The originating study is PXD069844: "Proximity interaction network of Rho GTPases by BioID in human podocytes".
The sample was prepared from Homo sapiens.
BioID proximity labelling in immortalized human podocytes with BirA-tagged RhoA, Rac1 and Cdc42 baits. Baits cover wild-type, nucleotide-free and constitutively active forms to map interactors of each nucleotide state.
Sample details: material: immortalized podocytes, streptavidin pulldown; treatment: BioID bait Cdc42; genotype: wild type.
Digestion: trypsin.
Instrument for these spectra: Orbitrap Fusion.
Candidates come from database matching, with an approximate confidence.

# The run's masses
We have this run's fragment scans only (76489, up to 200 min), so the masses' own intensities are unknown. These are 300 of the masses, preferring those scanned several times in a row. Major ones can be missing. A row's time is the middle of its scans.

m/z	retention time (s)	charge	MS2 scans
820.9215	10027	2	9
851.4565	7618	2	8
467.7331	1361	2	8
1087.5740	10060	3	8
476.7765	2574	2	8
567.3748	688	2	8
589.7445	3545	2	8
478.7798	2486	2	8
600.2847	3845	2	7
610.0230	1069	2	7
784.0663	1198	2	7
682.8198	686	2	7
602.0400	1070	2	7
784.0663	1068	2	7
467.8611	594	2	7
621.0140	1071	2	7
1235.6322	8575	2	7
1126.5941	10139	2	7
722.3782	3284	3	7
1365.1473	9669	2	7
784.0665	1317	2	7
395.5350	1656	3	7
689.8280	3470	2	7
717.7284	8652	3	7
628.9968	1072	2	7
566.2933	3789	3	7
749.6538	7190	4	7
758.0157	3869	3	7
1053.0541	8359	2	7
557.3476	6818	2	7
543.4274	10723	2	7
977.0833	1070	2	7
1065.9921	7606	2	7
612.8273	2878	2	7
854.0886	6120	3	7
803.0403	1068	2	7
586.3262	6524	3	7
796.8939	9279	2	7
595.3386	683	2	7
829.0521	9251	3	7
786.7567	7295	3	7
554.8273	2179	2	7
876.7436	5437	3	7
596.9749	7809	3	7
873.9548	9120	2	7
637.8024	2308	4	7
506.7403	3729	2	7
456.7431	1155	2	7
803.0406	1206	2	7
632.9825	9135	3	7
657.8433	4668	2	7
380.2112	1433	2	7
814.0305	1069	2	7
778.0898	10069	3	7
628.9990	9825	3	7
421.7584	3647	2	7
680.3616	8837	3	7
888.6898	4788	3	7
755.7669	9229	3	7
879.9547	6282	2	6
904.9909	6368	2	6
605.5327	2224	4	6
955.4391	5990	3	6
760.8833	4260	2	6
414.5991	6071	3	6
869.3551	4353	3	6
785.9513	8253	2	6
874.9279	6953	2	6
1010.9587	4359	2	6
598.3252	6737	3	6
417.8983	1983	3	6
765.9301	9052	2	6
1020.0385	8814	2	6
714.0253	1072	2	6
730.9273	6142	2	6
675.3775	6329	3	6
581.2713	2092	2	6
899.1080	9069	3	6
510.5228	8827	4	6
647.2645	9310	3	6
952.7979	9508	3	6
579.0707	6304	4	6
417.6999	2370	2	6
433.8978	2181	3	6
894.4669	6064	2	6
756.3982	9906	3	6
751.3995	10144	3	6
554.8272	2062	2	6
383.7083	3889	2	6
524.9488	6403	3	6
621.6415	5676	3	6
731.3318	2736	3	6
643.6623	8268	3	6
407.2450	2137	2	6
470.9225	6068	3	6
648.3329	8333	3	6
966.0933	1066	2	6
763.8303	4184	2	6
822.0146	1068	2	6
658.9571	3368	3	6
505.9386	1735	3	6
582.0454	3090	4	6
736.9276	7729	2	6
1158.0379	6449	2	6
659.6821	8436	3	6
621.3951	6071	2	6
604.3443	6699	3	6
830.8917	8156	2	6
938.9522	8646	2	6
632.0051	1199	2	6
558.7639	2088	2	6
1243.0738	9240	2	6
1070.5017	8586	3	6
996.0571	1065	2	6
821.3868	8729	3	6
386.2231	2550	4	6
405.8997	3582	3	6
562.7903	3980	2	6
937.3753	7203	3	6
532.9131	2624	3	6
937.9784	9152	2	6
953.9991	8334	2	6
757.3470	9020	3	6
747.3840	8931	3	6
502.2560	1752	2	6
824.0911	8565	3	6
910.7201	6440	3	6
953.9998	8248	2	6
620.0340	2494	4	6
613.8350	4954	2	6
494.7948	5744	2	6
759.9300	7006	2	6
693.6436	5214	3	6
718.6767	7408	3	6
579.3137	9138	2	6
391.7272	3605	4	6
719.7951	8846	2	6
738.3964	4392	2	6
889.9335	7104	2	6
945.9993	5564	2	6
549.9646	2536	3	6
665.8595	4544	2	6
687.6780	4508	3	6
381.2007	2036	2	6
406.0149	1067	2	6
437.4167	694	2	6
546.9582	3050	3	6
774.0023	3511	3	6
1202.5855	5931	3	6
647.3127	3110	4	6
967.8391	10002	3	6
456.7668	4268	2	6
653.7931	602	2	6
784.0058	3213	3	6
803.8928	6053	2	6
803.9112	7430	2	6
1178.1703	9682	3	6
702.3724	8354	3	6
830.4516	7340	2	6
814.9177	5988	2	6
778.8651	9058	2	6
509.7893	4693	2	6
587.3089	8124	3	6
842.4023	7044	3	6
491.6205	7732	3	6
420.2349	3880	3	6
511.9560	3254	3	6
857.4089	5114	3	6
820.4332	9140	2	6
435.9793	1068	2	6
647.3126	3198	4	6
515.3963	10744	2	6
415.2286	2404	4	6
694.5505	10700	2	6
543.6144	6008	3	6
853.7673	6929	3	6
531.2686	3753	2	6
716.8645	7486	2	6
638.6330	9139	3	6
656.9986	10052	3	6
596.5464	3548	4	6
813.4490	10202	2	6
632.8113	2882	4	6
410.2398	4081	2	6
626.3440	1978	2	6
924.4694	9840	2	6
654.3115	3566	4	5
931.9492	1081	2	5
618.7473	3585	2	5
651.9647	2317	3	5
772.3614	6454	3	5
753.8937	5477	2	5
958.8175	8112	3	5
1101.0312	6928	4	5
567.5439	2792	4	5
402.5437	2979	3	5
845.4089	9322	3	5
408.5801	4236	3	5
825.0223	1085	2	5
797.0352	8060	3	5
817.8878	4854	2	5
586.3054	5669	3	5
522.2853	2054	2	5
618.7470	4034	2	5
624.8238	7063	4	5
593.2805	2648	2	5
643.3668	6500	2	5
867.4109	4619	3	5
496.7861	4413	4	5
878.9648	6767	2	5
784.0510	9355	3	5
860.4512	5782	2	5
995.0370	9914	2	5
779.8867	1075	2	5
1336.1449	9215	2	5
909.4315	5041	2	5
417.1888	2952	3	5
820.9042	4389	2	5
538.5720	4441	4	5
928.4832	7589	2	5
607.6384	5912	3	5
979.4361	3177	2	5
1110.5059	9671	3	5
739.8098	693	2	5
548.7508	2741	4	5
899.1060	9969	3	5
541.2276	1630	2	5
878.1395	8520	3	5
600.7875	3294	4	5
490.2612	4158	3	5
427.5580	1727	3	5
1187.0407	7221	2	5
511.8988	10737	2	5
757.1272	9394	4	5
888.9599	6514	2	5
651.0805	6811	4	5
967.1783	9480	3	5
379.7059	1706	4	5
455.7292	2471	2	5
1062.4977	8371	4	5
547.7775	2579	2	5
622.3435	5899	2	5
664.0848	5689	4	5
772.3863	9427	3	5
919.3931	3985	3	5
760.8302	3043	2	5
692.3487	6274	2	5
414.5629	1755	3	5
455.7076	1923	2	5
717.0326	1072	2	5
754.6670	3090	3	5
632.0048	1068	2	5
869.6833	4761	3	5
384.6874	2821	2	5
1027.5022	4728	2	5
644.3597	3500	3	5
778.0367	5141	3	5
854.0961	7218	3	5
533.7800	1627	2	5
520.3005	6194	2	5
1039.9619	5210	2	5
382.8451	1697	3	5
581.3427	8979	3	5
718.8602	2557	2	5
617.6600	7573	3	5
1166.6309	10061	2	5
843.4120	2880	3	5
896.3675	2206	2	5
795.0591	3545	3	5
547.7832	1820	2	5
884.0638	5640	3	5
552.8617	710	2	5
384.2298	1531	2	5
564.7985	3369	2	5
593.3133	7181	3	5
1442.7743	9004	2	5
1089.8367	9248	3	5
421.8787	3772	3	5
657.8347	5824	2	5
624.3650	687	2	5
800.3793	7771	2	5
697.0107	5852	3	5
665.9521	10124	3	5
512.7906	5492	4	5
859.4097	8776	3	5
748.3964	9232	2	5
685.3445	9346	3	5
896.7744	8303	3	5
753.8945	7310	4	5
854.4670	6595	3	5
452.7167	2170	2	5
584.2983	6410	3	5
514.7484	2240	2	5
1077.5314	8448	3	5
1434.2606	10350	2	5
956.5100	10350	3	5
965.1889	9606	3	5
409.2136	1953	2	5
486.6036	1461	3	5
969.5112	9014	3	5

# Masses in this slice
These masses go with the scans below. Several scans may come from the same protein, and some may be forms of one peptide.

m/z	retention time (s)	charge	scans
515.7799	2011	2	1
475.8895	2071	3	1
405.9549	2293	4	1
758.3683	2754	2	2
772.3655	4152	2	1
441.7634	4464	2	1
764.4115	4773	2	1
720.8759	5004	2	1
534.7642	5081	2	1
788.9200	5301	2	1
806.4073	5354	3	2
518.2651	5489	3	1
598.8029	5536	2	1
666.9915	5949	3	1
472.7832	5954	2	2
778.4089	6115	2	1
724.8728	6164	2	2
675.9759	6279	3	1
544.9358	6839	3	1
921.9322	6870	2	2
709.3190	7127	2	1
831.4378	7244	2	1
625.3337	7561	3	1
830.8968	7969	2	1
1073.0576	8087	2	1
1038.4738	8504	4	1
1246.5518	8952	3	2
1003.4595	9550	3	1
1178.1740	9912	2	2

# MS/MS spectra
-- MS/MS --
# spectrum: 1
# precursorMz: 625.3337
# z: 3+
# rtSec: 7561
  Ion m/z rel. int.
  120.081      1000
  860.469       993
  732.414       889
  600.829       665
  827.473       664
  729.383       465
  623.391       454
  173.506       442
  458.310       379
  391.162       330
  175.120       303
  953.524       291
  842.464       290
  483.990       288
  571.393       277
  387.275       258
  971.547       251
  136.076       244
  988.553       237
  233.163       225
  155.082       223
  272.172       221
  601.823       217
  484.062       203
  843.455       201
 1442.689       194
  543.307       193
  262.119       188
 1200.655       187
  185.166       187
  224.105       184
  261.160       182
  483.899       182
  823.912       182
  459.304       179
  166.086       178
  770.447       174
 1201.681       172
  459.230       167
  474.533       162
Labelled peaks:
120.081 immonium F
860.469 y7
732.414 y6
600.829 y11++
458.310 y4
391.162 b3
175.120 y1
571.393 y5
387.275 y3
155.082 int(PG)
843.455 y7-NH3
262.119 b2
1200.655 y11
Peptide: FNEIVAPGSVQC[+58.0055]LAVLR - 99%
From: Serine/threonine-protein kinase MRCK beta (CDC42BPB, Q9Y5S2)

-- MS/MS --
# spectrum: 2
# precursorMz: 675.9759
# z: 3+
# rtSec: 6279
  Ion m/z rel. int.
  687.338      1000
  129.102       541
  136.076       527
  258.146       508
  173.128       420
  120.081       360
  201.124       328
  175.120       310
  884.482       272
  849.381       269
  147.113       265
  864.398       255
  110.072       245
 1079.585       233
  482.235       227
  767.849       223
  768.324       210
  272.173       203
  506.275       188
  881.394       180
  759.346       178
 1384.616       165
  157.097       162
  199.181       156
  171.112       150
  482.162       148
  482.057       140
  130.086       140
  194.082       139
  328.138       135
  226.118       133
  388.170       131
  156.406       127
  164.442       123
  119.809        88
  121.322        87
Labelled peaks:
687.338 y11++
136.076 immonium Y
258.146 b3
120.081 immonium F
175.120 y1
884.482 y7
849.381 y13++
110.072 immonium H
767.849 y12++
272.173 y2
506.275 y4
171.112 int(GL)
Peptide: SGLAYC[+58.0055]PNDYHQLFSPR - 99%
From: Leupaxin (LPXN, O60711)

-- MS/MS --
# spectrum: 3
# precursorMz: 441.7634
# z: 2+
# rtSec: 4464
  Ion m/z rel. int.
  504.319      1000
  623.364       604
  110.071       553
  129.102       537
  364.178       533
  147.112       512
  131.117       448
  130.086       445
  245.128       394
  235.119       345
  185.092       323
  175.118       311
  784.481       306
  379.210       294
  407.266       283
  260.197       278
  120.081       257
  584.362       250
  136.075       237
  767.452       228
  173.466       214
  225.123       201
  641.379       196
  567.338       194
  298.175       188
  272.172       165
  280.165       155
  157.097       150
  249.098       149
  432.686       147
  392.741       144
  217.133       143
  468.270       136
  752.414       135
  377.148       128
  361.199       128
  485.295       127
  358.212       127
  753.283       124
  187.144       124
Labelled peaks:
504.319 y4
110.071 immonium H
129.102 y1-H2O
147.112 y1
130.086 y1-NH3
379.210 b3
407.266 y3
260.197 y2
120.081 immonium F
225.123 b2-NH3
641.379 y5
752.414 y6-NH3
361.199 b3-H2O
358.212 int(PFL)
Peptide: LQHPFLK - 98%
From: Serine/threonine-protein kinase PAK 2 (PAK2, Q13177) (or a close relative)

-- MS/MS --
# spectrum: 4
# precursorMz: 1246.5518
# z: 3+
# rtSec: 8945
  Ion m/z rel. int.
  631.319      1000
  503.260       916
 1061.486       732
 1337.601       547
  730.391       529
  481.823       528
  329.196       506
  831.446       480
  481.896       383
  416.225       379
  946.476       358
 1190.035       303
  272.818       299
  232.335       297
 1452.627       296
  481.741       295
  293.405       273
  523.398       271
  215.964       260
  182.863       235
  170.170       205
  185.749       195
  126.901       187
Labelled peaks:
631.319 y6
503.260 y5
1061.486 y10
1337.601 y12
730.391 y7
329.196 y3
831.446 y8
416.225 y4
946.476 y9
1452.627 y13
Peptide: LDQEGDDVQTAAEEVLADGDTLDFEDDTVQSSGPR - 90%
From: Leucine-rich repeat flightless-interacting protein 1 (LRRFIP1, Q32MZ4)

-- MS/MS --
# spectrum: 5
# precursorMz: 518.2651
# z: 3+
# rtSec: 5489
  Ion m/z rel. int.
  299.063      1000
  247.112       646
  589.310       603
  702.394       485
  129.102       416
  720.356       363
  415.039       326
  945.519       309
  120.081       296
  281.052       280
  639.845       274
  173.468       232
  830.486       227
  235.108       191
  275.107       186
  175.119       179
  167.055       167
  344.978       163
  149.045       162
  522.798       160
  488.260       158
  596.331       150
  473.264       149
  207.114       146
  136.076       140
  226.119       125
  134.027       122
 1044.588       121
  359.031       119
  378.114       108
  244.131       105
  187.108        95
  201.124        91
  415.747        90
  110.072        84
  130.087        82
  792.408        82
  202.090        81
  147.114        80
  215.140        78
Labelled peaks:
247.112 a2
589.310 y5
702.394 y6
720.356 y12++
945.519 y8
120.081 immonium F
639.845 y11++
830.486 y7
235.108 int(SF)
275.107 b2
175.119 y1
522.798 y9++
488.260 y4
596.331 y10++
473.264 y8++
207.114 int(SF-CO)
1044.588 y9
244.131 int(DK)
415.747 y7++
215.140 int(LT)
Peptide: LC[+58.0055]SFVDKLTAQNR - 99%
From: Serine/threonine-protein kinase MRCK beta (CDC42BPB, Q9Y5S2)

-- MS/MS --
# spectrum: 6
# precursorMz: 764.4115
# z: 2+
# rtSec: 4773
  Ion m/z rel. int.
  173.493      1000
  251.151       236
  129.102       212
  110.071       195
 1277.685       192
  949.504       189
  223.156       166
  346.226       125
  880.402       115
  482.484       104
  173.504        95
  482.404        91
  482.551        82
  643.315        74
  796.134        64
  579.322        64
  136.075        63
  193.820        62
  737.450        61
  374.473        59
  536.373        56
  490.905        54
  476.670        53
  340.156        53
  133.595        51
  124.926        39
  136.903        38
Labelled peaks:
251.151 b2
129.102 y1-H2O
110.071 immonium H
1277.685 y11
949.504 y8
223.156 a2
346.226 b3-H2O
579.322 b5
Peptide: HLLSQPLFTESQK - 60%
From: ATP-dependent RNA helicase DDX24 (DDX24, Q9GZR7), if the peptide is right

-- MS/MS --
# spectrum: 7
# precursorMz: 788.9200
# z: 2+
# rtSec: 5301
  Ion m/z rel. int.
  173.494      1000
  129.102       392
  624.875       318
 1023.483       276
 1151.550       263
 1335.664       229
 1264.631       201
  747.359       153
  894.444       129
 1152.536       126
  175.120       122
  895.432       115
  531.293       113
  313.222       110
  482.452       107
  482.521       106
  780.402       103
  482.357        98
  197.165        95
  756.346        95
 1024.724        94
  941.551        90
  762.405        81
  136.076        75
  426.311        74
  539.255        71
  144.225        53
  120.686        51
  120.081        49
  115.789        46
Labelled peaks:
1023.483 y8
1151.550 y9
1335.664 y11
1264.631 y10
747.359 y6
894.444 y7
175.120 y1
531.293 y4
313.222 b3
780.402 prec-NH3++
426.311 b4
120.081 immonium F
Peptide: KLALQEFSELNER - 99%
From: Serine/threonine-protein kinase MRCK beta (CDC42BPB, Q9Y5S2)

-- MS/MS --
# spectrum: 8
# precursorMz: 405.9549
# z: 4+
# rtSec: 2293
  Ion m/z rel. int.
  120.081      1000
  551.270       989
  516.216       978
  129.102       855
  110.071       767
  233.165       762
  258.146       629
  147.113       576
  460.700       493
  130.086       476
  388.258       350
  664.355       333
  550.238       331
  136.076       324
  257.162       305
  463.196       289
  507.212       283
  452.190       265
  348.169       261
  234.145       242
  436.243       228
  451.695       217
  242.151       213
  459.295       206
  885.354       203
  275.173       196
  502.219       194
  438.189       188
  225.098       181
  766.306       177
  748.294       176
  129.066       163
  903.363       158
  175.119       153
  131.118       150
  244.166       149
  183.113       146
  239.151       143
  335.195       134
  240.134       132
Labelled peaks:
516.216 b9-H2O++
129.102 y1-H2O
110.071 immonium H
258.146 y2-NH3
147.113 y1
130.086 y1-NH3
388.258 y3
257.162 y2-H2O
463.196 b4-H2O
452.190 b8-H2O++
348.169 b3-H2O
459.295 y4
275.173 y2
766.306 b7-H2O
903.363 b8-H2O
Peptide: EVHDSESHQLALQK - 90%
From: Serine/threonine-protein kinase MRCK beta (CDC42BPB, Q9Y5S2)
Probably mixed in: FIDTTSK, 2+, precursor 406.21. Ions: y2 234.145, y3 335.195, y4 436.243, y5 551.270, y6 664.355

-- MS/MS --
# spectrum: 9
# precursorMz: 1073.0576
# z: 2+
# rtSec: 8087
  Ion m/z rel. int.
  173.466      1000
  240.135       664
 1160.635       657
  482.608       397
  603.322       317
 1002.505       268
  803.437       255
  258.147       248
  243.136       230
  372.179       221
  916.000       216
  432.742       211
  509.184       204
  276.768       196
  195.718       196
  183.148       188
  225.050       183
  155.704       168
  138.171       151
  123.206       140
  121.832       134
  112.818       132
Labelled peaks:
1160.635 y10
803.437 y7
243.136 b2
372.179 b3
Peptide: LEELSLEGNPFLTVNDNLK - 60%
From: Leucine-rich repeat and WD repeat-containing protein 1 (LRWD1, Q9UFC0), if the peptide is right

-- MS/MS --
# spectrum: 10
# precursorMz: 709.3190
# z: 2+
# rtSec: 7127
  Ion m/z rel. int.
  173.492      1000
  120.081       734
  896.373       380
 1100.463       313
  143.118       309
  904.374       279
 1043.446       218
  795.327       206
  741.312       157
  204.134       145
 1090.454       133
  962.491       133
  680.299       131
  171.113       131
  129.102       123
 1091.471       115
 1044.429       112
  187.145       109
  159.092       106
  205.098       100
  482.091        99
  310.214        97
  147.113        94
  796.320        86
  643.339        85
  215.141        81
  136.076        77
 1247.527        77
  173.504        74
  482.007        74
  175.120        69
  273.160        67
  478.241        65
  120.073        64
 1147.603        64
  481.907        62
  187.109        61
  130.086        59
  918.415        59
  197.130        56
Labelled peaks:
120.081 immonium F
896.373 y8
1100.463 y10
143.118 a2
1043.446 y9
795.327 y7
204.134 y2
680.299 y6
171.113 b2
129.102 y1-H2O
205.098 int(FG)
147.113 y1
1247.527 y11
478.241 y4
187.109 y2-NH3
130.086 y1-NH3
Peptide: GIFGFTDSDC[+58.0055]IGK - 99%
From: Tryptophan--tRNA ligase, cytoplasmic (WARS1, P23381)

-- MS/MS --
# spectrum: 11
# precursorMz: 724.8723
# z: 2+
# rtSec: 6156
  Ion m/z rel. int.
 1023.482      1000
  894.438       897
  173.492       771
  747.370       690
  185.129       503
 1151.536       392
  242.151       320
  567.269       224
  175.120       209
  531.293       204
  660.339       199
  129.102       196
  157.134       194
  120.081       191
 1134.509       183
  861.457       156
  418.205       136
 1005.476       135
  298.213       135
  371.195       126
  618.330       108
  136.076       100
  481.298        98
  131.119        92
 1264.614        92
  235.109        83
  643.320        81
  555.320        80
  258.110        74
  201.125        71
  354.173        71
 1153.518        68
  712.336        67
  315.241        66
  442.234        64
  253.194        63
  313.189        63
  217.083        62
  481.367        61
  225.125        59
Relative to scan 7, the neutral mass is about 128.10 Da lighter. Shared peaks include scan 7's y1, y4, y6, y7, y8, y9 and y10. Moved by the same mass: scan 7's b3 to 185.129 (b2 here), b4 to 298.213 (b3 here).
Labelled peaks:
1023.482 y8
894.438 y7
747.370 y6
185.129 b2
1151.536 y9
242.151 int(LQ)
567.269 y9-H2O++
175.120 y1
531.293 y4
660.339 y5
157.134 a2
120.081 immonium F
1134.509 y9-NH3
418.205 y3
1005.476 y8-H2O
298.213 b3
371.195 int(LQE)
1264.614 y10
235.109 int(FS)
643.320 y5-NH3
555.320 b5
258.110 int(QE)
442.234 int(ALQE)
313.189 int(ALQ)
217.083 int(SE)
Peptide: LALQEFSELNER - 99%
From: Serine/threonine-protein kinase MRCK beta (CDC42BPB, Q9Y5S2)

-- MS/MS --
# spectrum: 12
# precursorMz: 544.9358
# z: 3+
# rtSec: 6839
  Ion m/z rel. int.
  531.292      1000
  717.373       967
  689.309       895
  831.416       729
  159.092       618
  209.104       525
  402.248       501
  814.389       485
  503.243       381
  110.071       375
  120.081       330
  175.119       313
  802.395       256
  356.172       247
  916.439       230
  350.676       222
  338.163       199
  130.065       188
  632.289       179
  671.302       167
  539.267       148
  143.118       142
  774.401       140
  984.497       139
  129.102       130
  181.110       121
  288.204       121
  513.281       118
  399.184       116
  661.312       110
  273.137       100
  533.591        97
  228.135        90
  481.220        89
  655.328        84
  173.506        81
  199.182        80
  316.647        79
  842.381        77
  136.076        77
Labelled peaks:
531.292 y4
717.373 y5
689.309 b6
831.416 y6
159.092 immonium W
209.104 b2
402.248 y3
814.389 y6-NH3
503.243 b4
110.071 immonium H
120.081 immonium F
175.119 y1
802.395 b7
356.172 b3
916.439 b8
350.676 y5-NH3++
338.163 b3-H2O
632.289 b5
671.302 b6-H2O
539.267 prec-NH3+++
774.401 a7
984.497 y8-NH3
181.110 a2
288.204 y2
513.281 y4-H2O
661.312 a6
228.135 int(LN)
316.647 b5++
Peptide: HAFFEGLNWENIR - 99%
From: Serine/threonine-protein kinase MRCK beta (CDC42BPB, Q9Y5S2)

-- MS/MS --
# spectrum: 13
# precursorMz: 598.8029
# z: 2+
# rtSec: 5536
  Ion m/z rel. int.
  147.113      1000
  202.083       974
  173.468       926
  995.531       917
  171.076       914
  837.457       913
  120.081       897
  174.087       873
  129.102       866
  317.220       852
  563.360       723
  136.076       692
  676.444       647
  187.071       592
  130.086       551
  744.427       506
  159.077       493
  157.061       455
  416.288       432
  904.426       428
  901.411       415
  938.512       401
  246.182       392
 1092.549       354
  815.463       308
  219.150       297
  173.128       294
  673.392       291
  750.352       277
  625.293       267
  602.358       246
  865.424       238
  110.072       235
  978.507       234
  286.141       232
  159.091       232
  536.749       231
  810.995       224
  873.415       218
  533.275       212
Labelled peaks:
147.113 y1
202.083 b2
995.531 y9
837.457 y7
120.081 immonium F
174.087 a2
129.102 y1-H2O
317.220 y3
563.360 y5
676.444 y6
130.086 y1-NH3
159.077 int(GT)
416.288 y4
938.512 y8
246.182 y2
978.507 y9-NH3
533.275 y10-NH3++
Peptide: NSGTC[+58.0055]LFVAVK - 99%
From: Serine/threonine-protein kinase MRCK beta (CDC42BPB, Q9Y5S2)

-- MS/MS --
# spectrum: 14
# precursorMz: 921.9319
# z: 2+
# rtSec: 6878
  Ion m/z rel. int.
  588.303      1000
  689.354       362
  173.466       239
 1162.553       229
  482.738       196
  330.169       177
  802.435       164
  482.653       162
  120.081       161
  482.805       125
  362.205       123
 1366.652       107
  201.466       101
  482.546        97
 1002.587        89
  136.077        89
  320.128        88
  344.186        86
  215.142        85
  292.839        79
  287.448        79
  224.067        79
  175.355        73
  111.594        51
Labelled peaks:
588.303 y5
689.354 y6
1162.553 y10
330.169 b3
802.435 y7
120.081 immonium F
362.205 y3
1366.652 y12
320.128 int(DFG)
215.142 b2
Peptide: LTDFGFC[+58.0055]AQITPEQSK - 99%
From: Serine/threonine-protein kinase PAK 2 (PAK2, Q13177) (or a close relative)

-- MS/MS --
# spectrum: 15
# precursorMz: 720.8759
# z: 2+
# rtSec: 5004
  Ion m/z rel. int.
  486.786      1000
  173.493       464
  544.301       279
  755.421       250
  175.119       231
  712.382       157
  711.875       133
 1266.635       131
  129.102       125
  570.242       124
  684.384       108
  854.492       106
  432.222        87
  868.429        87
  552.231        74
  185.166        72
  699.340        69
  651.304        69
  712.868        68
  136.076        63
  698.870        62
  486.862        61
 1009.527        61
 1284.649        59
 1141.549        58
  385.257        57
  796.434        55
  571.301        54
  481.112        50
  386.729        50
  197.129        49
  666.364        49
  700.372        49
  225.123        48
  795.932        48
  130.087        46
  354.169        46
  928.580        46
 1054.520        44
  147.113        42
Labelled peaks:
486.786 y8++
544.301 y9++
755.421 y6-NH3
175.119 y1
712.382 prec-H2O++ isotope
711.875 prec-H2O++
1266.635 b11
570.242 b5
684.384 y5-NH3
854.492 y7-NH3
432.222 y3
552.231 b5-H2O
651.304 b6-H2O
1009.527 b9
571.301 y4-NH3
386.729 y6++
197.129 a2
225.123 b2
354.169 b3
Peptide: [-17.0265]-QLEDTVALRQER - 99%
From: Serine/threonine-protein kinase MRCK beta (CDC42BPB, Q9Y5S2)

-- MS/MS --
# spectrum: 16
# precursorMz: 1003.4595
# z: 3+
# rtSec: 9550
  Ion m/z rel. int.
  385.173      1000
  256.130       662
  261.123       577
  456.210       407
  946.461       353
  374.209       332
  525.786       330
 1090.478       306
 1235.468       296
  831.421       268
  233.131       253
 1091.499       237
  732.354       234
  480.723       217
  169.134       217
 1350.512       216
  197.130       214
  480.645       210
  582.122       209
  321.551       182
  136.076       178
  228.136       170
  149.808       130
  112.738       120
Labelled peaks:
385.173 b3
256.130 b2
261.123 int(PY)
456.210 b4
946.461 y8
374.209 int(PYI)
1090.478 y20++
831.421 y7
233.131 int(PY-CO)
732.354 y6
136.076 immonium Y
228.136 a2
Peptide: [+27.9949]-NLEAPYIPDVSSPSDTSNFDVDDDVLR - 40%
From: Serine/threonine-protein kinase MRCK beta (CDC42BPB, Q9Y5S2), if the peptide is right

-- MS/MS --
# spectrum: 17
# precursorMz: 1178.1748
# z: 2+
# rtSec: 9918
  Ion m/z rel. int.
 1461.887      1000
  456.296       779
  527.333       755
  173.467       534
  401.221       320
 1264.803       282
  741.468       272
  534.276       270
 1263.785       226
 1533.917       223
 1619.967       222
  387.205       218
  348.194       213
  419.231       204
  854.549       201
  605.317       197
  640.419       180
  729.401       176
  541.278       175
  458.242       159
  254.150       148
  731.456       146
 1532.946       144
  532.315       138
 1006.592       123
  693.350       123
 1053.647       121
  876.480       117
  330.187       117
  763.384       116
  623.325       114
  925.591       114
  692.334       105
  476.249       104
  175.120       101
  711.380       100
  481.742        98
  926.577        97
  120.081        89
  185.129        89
Labelled peaks:
1461.887 y14
456.296 y4
527.333 y5
401.221 b4-H2O
741.468 y7
1263.785 y12
1619.967 y16
348.194 int(LSF)
419.231 b4
854.549 y8
640.419 y6
254.150 b3-H2O
731.456 y14++
532.315 b5
1053.647 y10
925.591 y9
175.120 y1
120.081 immonium F
185.129 b2
Peptide: ALSFLGFSAPTPIQALTLAPAIR - 99%
From: ATP-dependent RNA helicase DDX24 (DDX24, Q9GZR7)

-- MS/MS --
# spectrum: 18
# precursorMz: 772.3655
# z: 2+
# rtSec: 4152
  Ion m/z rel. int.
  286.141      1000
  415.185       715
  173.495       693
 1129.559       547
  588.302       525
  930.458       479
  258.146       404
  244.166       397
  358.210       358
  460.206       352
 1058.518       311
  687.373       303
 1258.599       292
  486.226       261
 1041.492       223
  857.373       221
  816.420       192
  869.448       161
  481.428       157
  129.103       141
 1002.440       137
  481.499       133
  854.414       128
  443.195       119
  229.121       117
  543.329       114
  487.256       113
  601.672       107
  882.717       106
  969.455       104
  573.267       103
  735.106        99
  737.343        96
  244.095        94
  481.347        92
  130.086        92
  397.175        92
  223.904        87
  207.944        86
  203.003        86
Labelled peaks:
286.141 b3
415.185 b4
1129.559 y10
588.302 y5
930.458 y8
258.146 a3
244.166 y2
358.210 y3
1058.518 y9
687.373 y6
1258.599 y11
486.226 b5
1041.492 y9-NH3
857.373 b8
816.420 y7
129.103 y1-H2O
229.121 int(VE)
487.256 y4
244.095 int(NE)
130.086 y1-NH3
397.175 b4-H2O
Peptide: [+27.9949]-SAVEAQNEVTENPK - 80%; alternatively S[+27.9949]AVEAQNEVTENPK - 10%
These differ only in where the modification sits.
From: Leucine-rich repeat flightless-interacting protein 1 (LRRFIP1, Q32MZ4)

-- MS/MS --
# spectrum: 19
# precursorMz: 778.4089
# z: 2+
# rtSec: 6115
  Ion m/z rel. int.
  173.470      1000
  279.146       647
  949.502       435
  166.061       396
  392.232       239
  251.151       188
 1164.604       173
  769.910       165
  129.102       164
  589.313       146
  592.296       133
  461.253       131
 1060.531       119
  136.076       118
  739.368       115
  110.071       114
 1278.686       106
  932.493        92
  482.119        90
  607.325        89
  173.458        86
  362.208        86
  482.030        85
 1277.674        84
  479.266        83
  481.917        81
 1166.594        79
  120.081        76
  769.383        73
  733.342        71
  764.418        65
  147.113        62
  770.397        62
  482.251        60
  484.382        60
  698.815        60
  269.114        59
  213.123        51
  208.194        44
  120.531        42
Labelled peaks:
279.146 b2
949.502 y8
166.061 b1
392.232 b3
251.151 a2
1164.604 y10
769.910 prec-NH3++
129.102 y1-H2O
589.313 b5-H2O
592.296 y5
461.253 b4-H2O
1060.531 y9-NH3
739.368 y6
110.071 immonium H
1278.686 y11 isotope
932.493 y8-NH3
607.325 b5
362.208 y3
1277.674 y11
479.266 b4
120.081 immonium F
147.113 y1
Peptide: [+27.9949]-HLLSQPLFTESQK - 90%
From: ATP-dependent RNA helicase DDX24 (DDX24, Q9GZR7)

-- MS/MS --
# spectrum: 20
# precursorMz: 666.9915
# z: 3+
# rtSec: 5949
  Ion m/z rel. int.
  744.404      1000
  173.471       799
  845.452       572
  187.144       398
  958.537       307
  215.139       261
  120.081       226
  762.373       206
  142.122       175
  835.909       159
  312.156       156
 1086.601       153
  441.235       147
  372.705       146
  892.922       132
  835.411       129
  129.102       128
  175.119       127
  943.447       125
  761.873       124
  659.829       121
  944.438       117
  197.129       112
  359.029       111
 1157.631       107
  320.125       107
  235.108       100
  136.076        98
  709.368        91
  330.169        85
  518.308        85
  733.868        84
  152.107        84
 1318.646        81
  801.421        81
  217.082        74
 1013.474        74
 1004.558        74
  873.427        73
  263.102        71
Against scan 14, this peptide measures about 156.10 Da heavier. The peaks in common include scan 14's b2 and b3. Shifted by that mass: scan 14's y3 to 518.308 (y4 here), y5 to 744.404 (y6 here), y6 to 845.452 (y7 here), y7 to 958.537 (y8 here), y10 to 1318.646 (y11 here).
Labelled peaks:
744.404 y6
845.452 y7
187.144 a2
958.537 y8
215.139 b2
120.081 immonium F
762.373 y13++ isotope
835.909 y14++ isotope
312.156 b3-H2O
1086.601 y9
441.235 int(ITPE)
372.705 y6++
892.922 y15++
835.411 y14++
175.119 y1
943.447 y16++
761.873 y13++
659.829 y11++
197.129 b2-H2O
1157.631 y10
320.125 int(DFG)
235.108 int(DF-CO)
330.169 b3
518.308 y4
1318.646 y11
217.082 int(TD)
263.102 int(DF)
Peptide: LTDFGFC[+58.0055]AQITPEQSKR - 99%
From: Serine/threonine-protein kinase PAK 2 (PAK2, Q13177) (or a close relative)

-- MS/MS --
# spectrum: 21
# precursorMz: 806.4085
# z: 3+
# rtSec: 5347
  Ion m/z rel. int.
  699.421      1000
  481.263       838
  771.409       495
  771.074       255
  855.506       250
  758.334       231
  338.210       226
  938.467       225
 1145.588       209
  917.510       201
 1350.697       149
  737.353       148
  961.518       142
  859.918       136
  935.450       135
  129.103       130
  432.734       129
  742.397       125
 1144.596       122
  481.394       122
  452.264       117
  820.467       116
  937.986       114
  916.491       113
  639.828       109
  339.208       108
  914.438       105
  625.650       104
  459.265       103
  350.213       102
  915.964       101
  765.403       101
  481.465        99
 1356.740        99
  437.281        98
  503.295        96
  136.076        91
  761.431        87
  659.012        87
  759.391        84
Labelled peaks:
699.421 y7
855.506 y9
1145.588 b10
737.353 b6
859.918 b15++
935.450 b8
1144.596 y11
350.213 y7++
503.295 y5
136.076 immonium Y
Peptide: KSEYTQPTPIQC[+58.0055]QGVPVALSGR - 90%
From: ATP-dependent RNA helicase DDX42 (DDX42, Q86XP3)

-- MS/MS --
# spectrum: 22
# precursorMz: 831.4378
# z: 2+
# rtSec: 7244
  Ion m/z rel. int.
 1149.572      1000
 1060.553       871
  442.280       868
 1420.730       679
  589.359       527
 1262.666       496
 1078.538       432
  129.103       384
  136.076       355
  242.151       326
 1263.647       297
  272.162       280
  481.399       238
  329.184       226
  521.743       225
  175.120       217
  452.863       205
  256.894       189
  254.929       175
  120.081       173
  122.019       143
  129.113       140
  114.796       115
Labelled peaks:
1149.572 y10
442.280 y4
1420.730 y13
1262.666 y11
1078.538 y9
242.151 b2
272.162 int(SAI)
329.184 b3
175.120 y1
120.081 immonium F
129.113 immonium R
Peptide: IQSAIAC[+58.0055]TNIFPLGR - 99%
From: Bromodomain adjacent to zinc finger domain protein 1A (BAZ1A, Q9NRL2)

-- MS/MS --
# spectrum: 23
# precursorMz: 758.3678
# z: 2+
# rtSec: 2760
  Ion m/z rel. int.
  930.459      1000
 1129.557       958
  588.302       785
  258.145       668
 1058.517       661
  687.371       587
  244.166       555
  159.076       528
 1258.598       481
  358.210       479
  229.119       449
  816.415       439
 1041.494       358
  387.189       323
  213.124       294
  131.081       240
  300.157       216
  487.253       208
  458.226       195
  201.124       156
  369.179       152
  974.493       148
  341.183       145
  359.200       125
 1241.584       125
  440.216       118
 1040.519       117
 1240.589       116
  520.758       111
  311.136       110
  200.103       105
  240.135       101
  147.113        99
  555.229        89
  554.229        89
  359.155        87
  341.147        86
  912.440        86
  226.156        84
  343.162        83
Labelled peaks:
930.459 y8
1129.557 y10
588.302 y5
258.145 b3
1058.517 y9
687.371 y6
244.166 y2
159.076 b2
1258.598 y11
358.210 y3
229.119 int(VE)
816.415 y7
1041.494 y9-NH3
387.189 b4
131.081 a2
300.157 int(AVE)
487.253 y4
458.226 b5
201.124 int(VT)
369.179 b4-H2O
341.183 y3-NH3
1241.584 y11-H2O isotope
440.216 b5-H2O
1240.589 y11-H2O
520.758 y9-H2O++
200.103 int(AQ)
240.135 b3-H2O
147.113 y1
341.147 int(ENP)
912.440 y8-H2O
226.156 y2-H2O
343.162 int(NEV)
Peptide: SAVEAQNEVTENPK - 99%
From: Leucine-rich repeat flightless-interacting protein 1 (LRRFIP1, Q32MZ4)

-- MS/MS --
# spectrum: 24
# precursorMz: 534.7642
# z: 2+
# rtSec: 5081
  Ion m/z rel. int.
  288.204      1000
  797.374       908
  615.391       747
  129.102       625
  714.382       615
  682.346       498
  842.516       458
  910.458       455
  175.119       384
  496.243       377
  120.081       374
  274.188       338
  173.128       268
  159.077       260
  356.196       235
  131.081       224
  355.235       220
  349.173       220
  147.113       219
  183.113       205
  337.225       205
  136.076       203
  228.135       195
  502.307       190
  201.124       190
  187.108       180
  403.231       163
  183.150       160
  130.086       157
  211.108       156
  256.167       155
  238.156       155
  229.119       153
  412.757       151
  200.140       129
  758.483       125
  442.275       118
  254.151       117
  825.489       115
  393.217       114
Labelled peaks:
797.374 y7
129.102 y1-H2O
682.346 y6
910.458 y8
496.243 y4
120.081 immonium F
159.077 b2
131.081 a2
349.173 y3
147.113 y1
130.086 y1-NH3
254.151 b3-H2O
Peptide: ASLDSVFSDK - 99%
From: Lysine-specific demethylase RSBN1L (RSBN1L, Q6PCB5)
Probably mixed in: LNQVLVDIR, 2+, precursor 535.32. Ions: y1 175.119, b2 228.135, y2 288.204, b3 356.196, y3 403.231, y5 615.391, y7 842.516

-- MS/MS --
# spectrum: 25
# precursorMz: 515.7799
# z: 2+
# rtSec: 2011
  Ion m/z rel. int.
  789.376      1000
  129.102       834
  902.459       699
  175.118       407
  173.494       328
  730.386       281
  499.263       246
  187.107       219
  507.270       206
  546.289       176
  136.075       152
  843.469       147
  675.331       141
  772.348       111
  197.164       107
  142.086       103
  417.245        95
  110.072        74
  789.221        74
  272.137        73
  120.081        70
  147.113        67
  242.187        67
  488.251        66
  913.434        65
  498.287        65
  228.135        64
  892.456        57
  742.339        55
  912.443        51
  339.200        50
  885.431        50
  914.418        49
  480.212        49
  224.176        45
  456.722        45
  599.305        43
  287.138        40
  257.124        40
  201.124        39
Labelled peaks:
789.376 y6
902.459 y7
175.118 y1
507.270 prec-NH3++
546.289 y4
675.331 y5
772.348 y6-NH3
417.245 y3
242.187 b2
228.135 int(LN)
339.200 b3-NH3
885.431 y7-NH3
224.176 b2-H2O
287.138 y2-NH3
Peptide: KLNEEIER - 99%
From: Serine/threonine-protein kinase MRCK beta (CDC42BPB, Q9Y5S2)

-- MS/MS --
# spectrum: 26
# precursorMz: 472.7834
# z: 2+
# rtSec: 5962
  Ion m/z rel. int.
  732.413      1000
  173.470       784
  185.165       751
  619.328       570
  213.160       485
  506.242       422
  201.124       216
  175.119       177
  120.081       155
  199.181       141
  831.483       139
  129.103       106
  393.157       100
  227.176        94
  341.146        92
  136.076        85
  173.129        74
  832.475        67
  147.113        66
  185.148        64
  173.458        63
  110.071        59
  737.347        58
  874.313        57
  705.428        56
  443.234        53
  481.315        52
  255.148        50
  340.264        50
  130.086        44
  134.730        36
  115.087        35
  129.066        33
Labelled peaks:
732.413 y6
185.165 a2
619.328 y5
213.160 b2
506.242 y4
175.119 y1
199.181 int(IL-CO)
831.483 y7
393.157 y3
227.176 int(IL)
340.264 int(ILL)
Peptide: IVILLC[+58.0055]GR - 99%
From: Serine/threonine-protein kinase MRCK beta (CDC42BPB, Q9Y5S2)

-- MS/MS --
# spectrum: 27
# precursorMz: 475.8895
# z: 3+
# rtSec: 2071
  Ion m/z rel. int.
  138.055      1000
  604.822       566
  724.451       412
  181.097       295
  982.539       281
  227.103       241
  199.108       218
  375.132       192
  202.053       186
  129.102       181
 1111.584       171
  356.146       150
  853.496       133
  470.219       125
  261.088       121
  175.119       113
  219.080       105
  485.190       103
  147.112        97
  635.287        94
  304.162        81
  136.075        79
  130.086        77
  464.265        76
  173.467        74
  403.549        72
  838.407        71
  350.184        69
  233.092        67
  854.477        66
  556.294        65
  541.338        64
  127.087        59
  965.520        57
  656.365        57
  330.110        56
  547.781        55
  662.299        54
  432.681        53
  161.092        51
Labelled peaks:
470.219 prec-NH3+++
175.119 y1
635.287 y10++
304.162 y2
Peptide: RAETAC[+58.0055]FREER - 85%
From: Serine/threonine-protein kinase MRCK beta (CDC42BPB, Q9Y5S2) (or a close relative)

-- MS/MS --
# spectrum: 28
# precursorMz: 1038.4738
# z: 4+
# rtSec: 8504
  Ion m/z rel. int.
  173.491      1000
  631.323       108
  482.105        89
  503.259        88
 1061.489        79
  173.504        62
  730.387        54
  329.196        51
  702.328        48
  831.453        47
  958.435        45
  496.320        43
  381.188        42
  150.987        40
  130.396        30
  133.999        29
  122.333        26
Relative to scan 4, the neutral mass is about 413.23 Da heavier. Shared peaks include scan 4's y3, y5, y6, y7 and y10.
Labelled peaks:
631.323 y6
503.259 y5
1061.489 y10
730.387 y7
329.196 y3
Peptide: LDGKLDQEGDDVQTAAEEVLADGDTLDFEDDTVQSSGPR - 60%
From: Leucine-rich repeat flightless-interacting protein 1 (LRRFIP1, Q32MZ4), if the peptide is right

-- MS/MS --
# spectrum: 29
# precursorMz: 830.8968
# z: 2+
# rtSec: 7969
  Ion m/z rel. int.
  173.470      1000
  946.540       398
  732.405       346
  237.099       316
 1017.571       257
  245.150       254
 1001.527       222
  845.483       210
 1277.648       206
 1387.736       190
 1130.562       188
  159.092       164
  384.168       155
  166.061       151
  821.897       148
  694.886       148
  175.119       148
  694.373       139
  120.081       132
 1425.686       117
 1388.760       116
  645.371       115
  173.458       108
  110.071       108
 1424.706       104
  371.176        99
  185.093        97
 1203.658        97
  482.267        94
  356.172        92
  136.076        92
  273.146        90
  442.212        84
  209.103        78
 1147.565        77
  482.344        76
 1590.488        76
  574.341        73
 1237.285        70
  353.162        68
Against scan 12, this peptide measures about 27.99 Da heavier. Recurring here: scan 12's y1. Shifted by that mass: scan 12's b2 to 237.099, b3 to 384.168.
Labelled peaks:
237.099 b2
1001.527 y8
1277.648 y10
1130.562 y9
159.092 immonium W
384.168 b3
166.061 b1
821.897 prec-H2O++
175.119 y1
120.081 immonium F
110.071 immonium H
1424.706 y11
356.172 a3
209.103 a2
Peptide: [+27.9949]-HAFFEGLNWENIR - 90%
From: Serine/threonine-protein kinase MRCK beta (CDC42BPB, Q9Y5S2)

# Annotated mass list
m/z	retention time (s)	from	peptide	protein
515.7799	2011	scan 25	KLNEEIER	CDC42BPB
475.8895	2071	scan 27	RAETAC[+58.0055]FREER	CDC42BPB (or a close relative)
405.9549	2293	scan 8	EVHDSESHQLALQK	CDC42BPB
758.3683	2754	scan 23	SAVEAQNEVTENPK	LRRFIP1
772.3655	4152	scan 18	[+27.9949]-SAVEAQNEVTENPK (site uncertain)	LRRFIP1
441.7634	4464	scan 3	LQHPFLK	PAK2 (or a close relative)
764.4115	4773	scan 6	HLLSQPLFTESQK (uncertain)	DDX24, if the peptide is right
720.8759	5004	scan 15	[-17.0265]-QLEDTVALRQER	CDC42BPB
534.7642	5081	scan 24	ASLDSVFSDK	RSBN1L
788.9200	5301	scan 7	KLALQEFSELNER	CDC42BPB
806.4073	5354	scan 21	KSEYTQPTPIQC[+58.0055]QGVPVALSGR	DDX42
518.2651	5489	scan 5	LC[+58.0055]SFVDKLTAQNR	CDC42BPB
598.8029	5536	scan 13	NSGTC[+58.0055]LFVAVK	CDC42BPB
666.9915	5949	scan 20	LTDFGFC[+58.0055]AQITPEQSKR	PAK2 (or a close relative)
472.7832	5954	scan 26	IVILLC[+58.0055]GR	CDC42BPB
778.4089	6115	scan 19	[+27.9949]-HLLSQPLFTESQK	DDX24
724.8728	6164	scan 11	LALQEFSELNER	CDC42BPB
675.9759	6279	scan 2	SGLAYC[+58.0055]PNDYHQLFSPR	LPXN
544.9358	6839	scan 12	HAFFEGLNWENIR	CDC42BPB
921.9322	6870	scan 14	LTDFGFC[+58.0055]AQITPEQSK	PAK2 (or a close relative)
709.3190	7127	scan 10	GIFGFTDSDC[+58.0055]IGK	WARS1
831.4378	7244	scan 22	IQSAIAC[+58.0055]TNIFPLGR	BAZ1A
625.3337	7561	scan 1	FNEIVAPGSVQC[+58.0055]LAVLR	CDC42BPB
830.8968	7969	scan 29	[+27.9949]-HAFFEGLNWENIR	CDC42BPB
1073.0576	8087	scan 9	LEELSLEGNPFLTVNDNLK (uncertain)	LRWD1, if the peptide is right
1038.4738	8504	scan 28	LDGKLDQEGDDVQTAAEEVLADGDTLDFEDDTVQSSGPR (uncertain)	LRRFIP1, if the peptide is right
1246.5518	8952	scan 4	LDQEGDDVQTAAEEVLADGDTLDFEDDTVQSSGPR	LRRFIP1
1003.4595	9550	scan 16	[+27.9949]-NLEAPYIPDVSSPSDTSNFDVDDDVLR (only a guess)	CDC42BPB, if the peptide is right
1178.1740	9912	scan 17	ALSFLGFSAPTPIQALTLAPAIR	DDX24

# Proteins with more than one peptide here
- Scans 1, 5, 7, 8, 11, 12, 13, 15, 25, 26, 27 and 29: 11 peptides of Serine/threonine-protein kinase MRCK beta (CDC42BPB, Q9Y5S2). These scans cover residues 115-125, 339-351, 489-496, 510-521, 571-583, 718-731, 783-795, 1292-1299, 1339-1349 and 1367-1383 of its 1711 residues. 1 of the peptides could also come from a close relative. Scan 16 may belong here too.
- Scans 3, 14 and 20: 3 peptides of Serine/threonine-protein kinase PAK 2 (PAK2, Q13177). These scans cover residues 384-400 and 495-501 of its 524 residues. Each could also come from a close relative.
- Scans 4, 18 and 23: 2 peptides of Leucine-rich repeat flightless-interacting protein 1 (LRRFIP1, Q32MZ4). These scans cover residues 618-631 and 656-690 of its 808 residues. Scan 28 may belong here too.
- Scans 17 and 19: 2 peptides of ATP-dependent RNA helicase DDX24 (DDX24, Q9GZR7). These scans cover residues 206-228 and 794-806 of its 859 residues. Scan 6 may belong here too.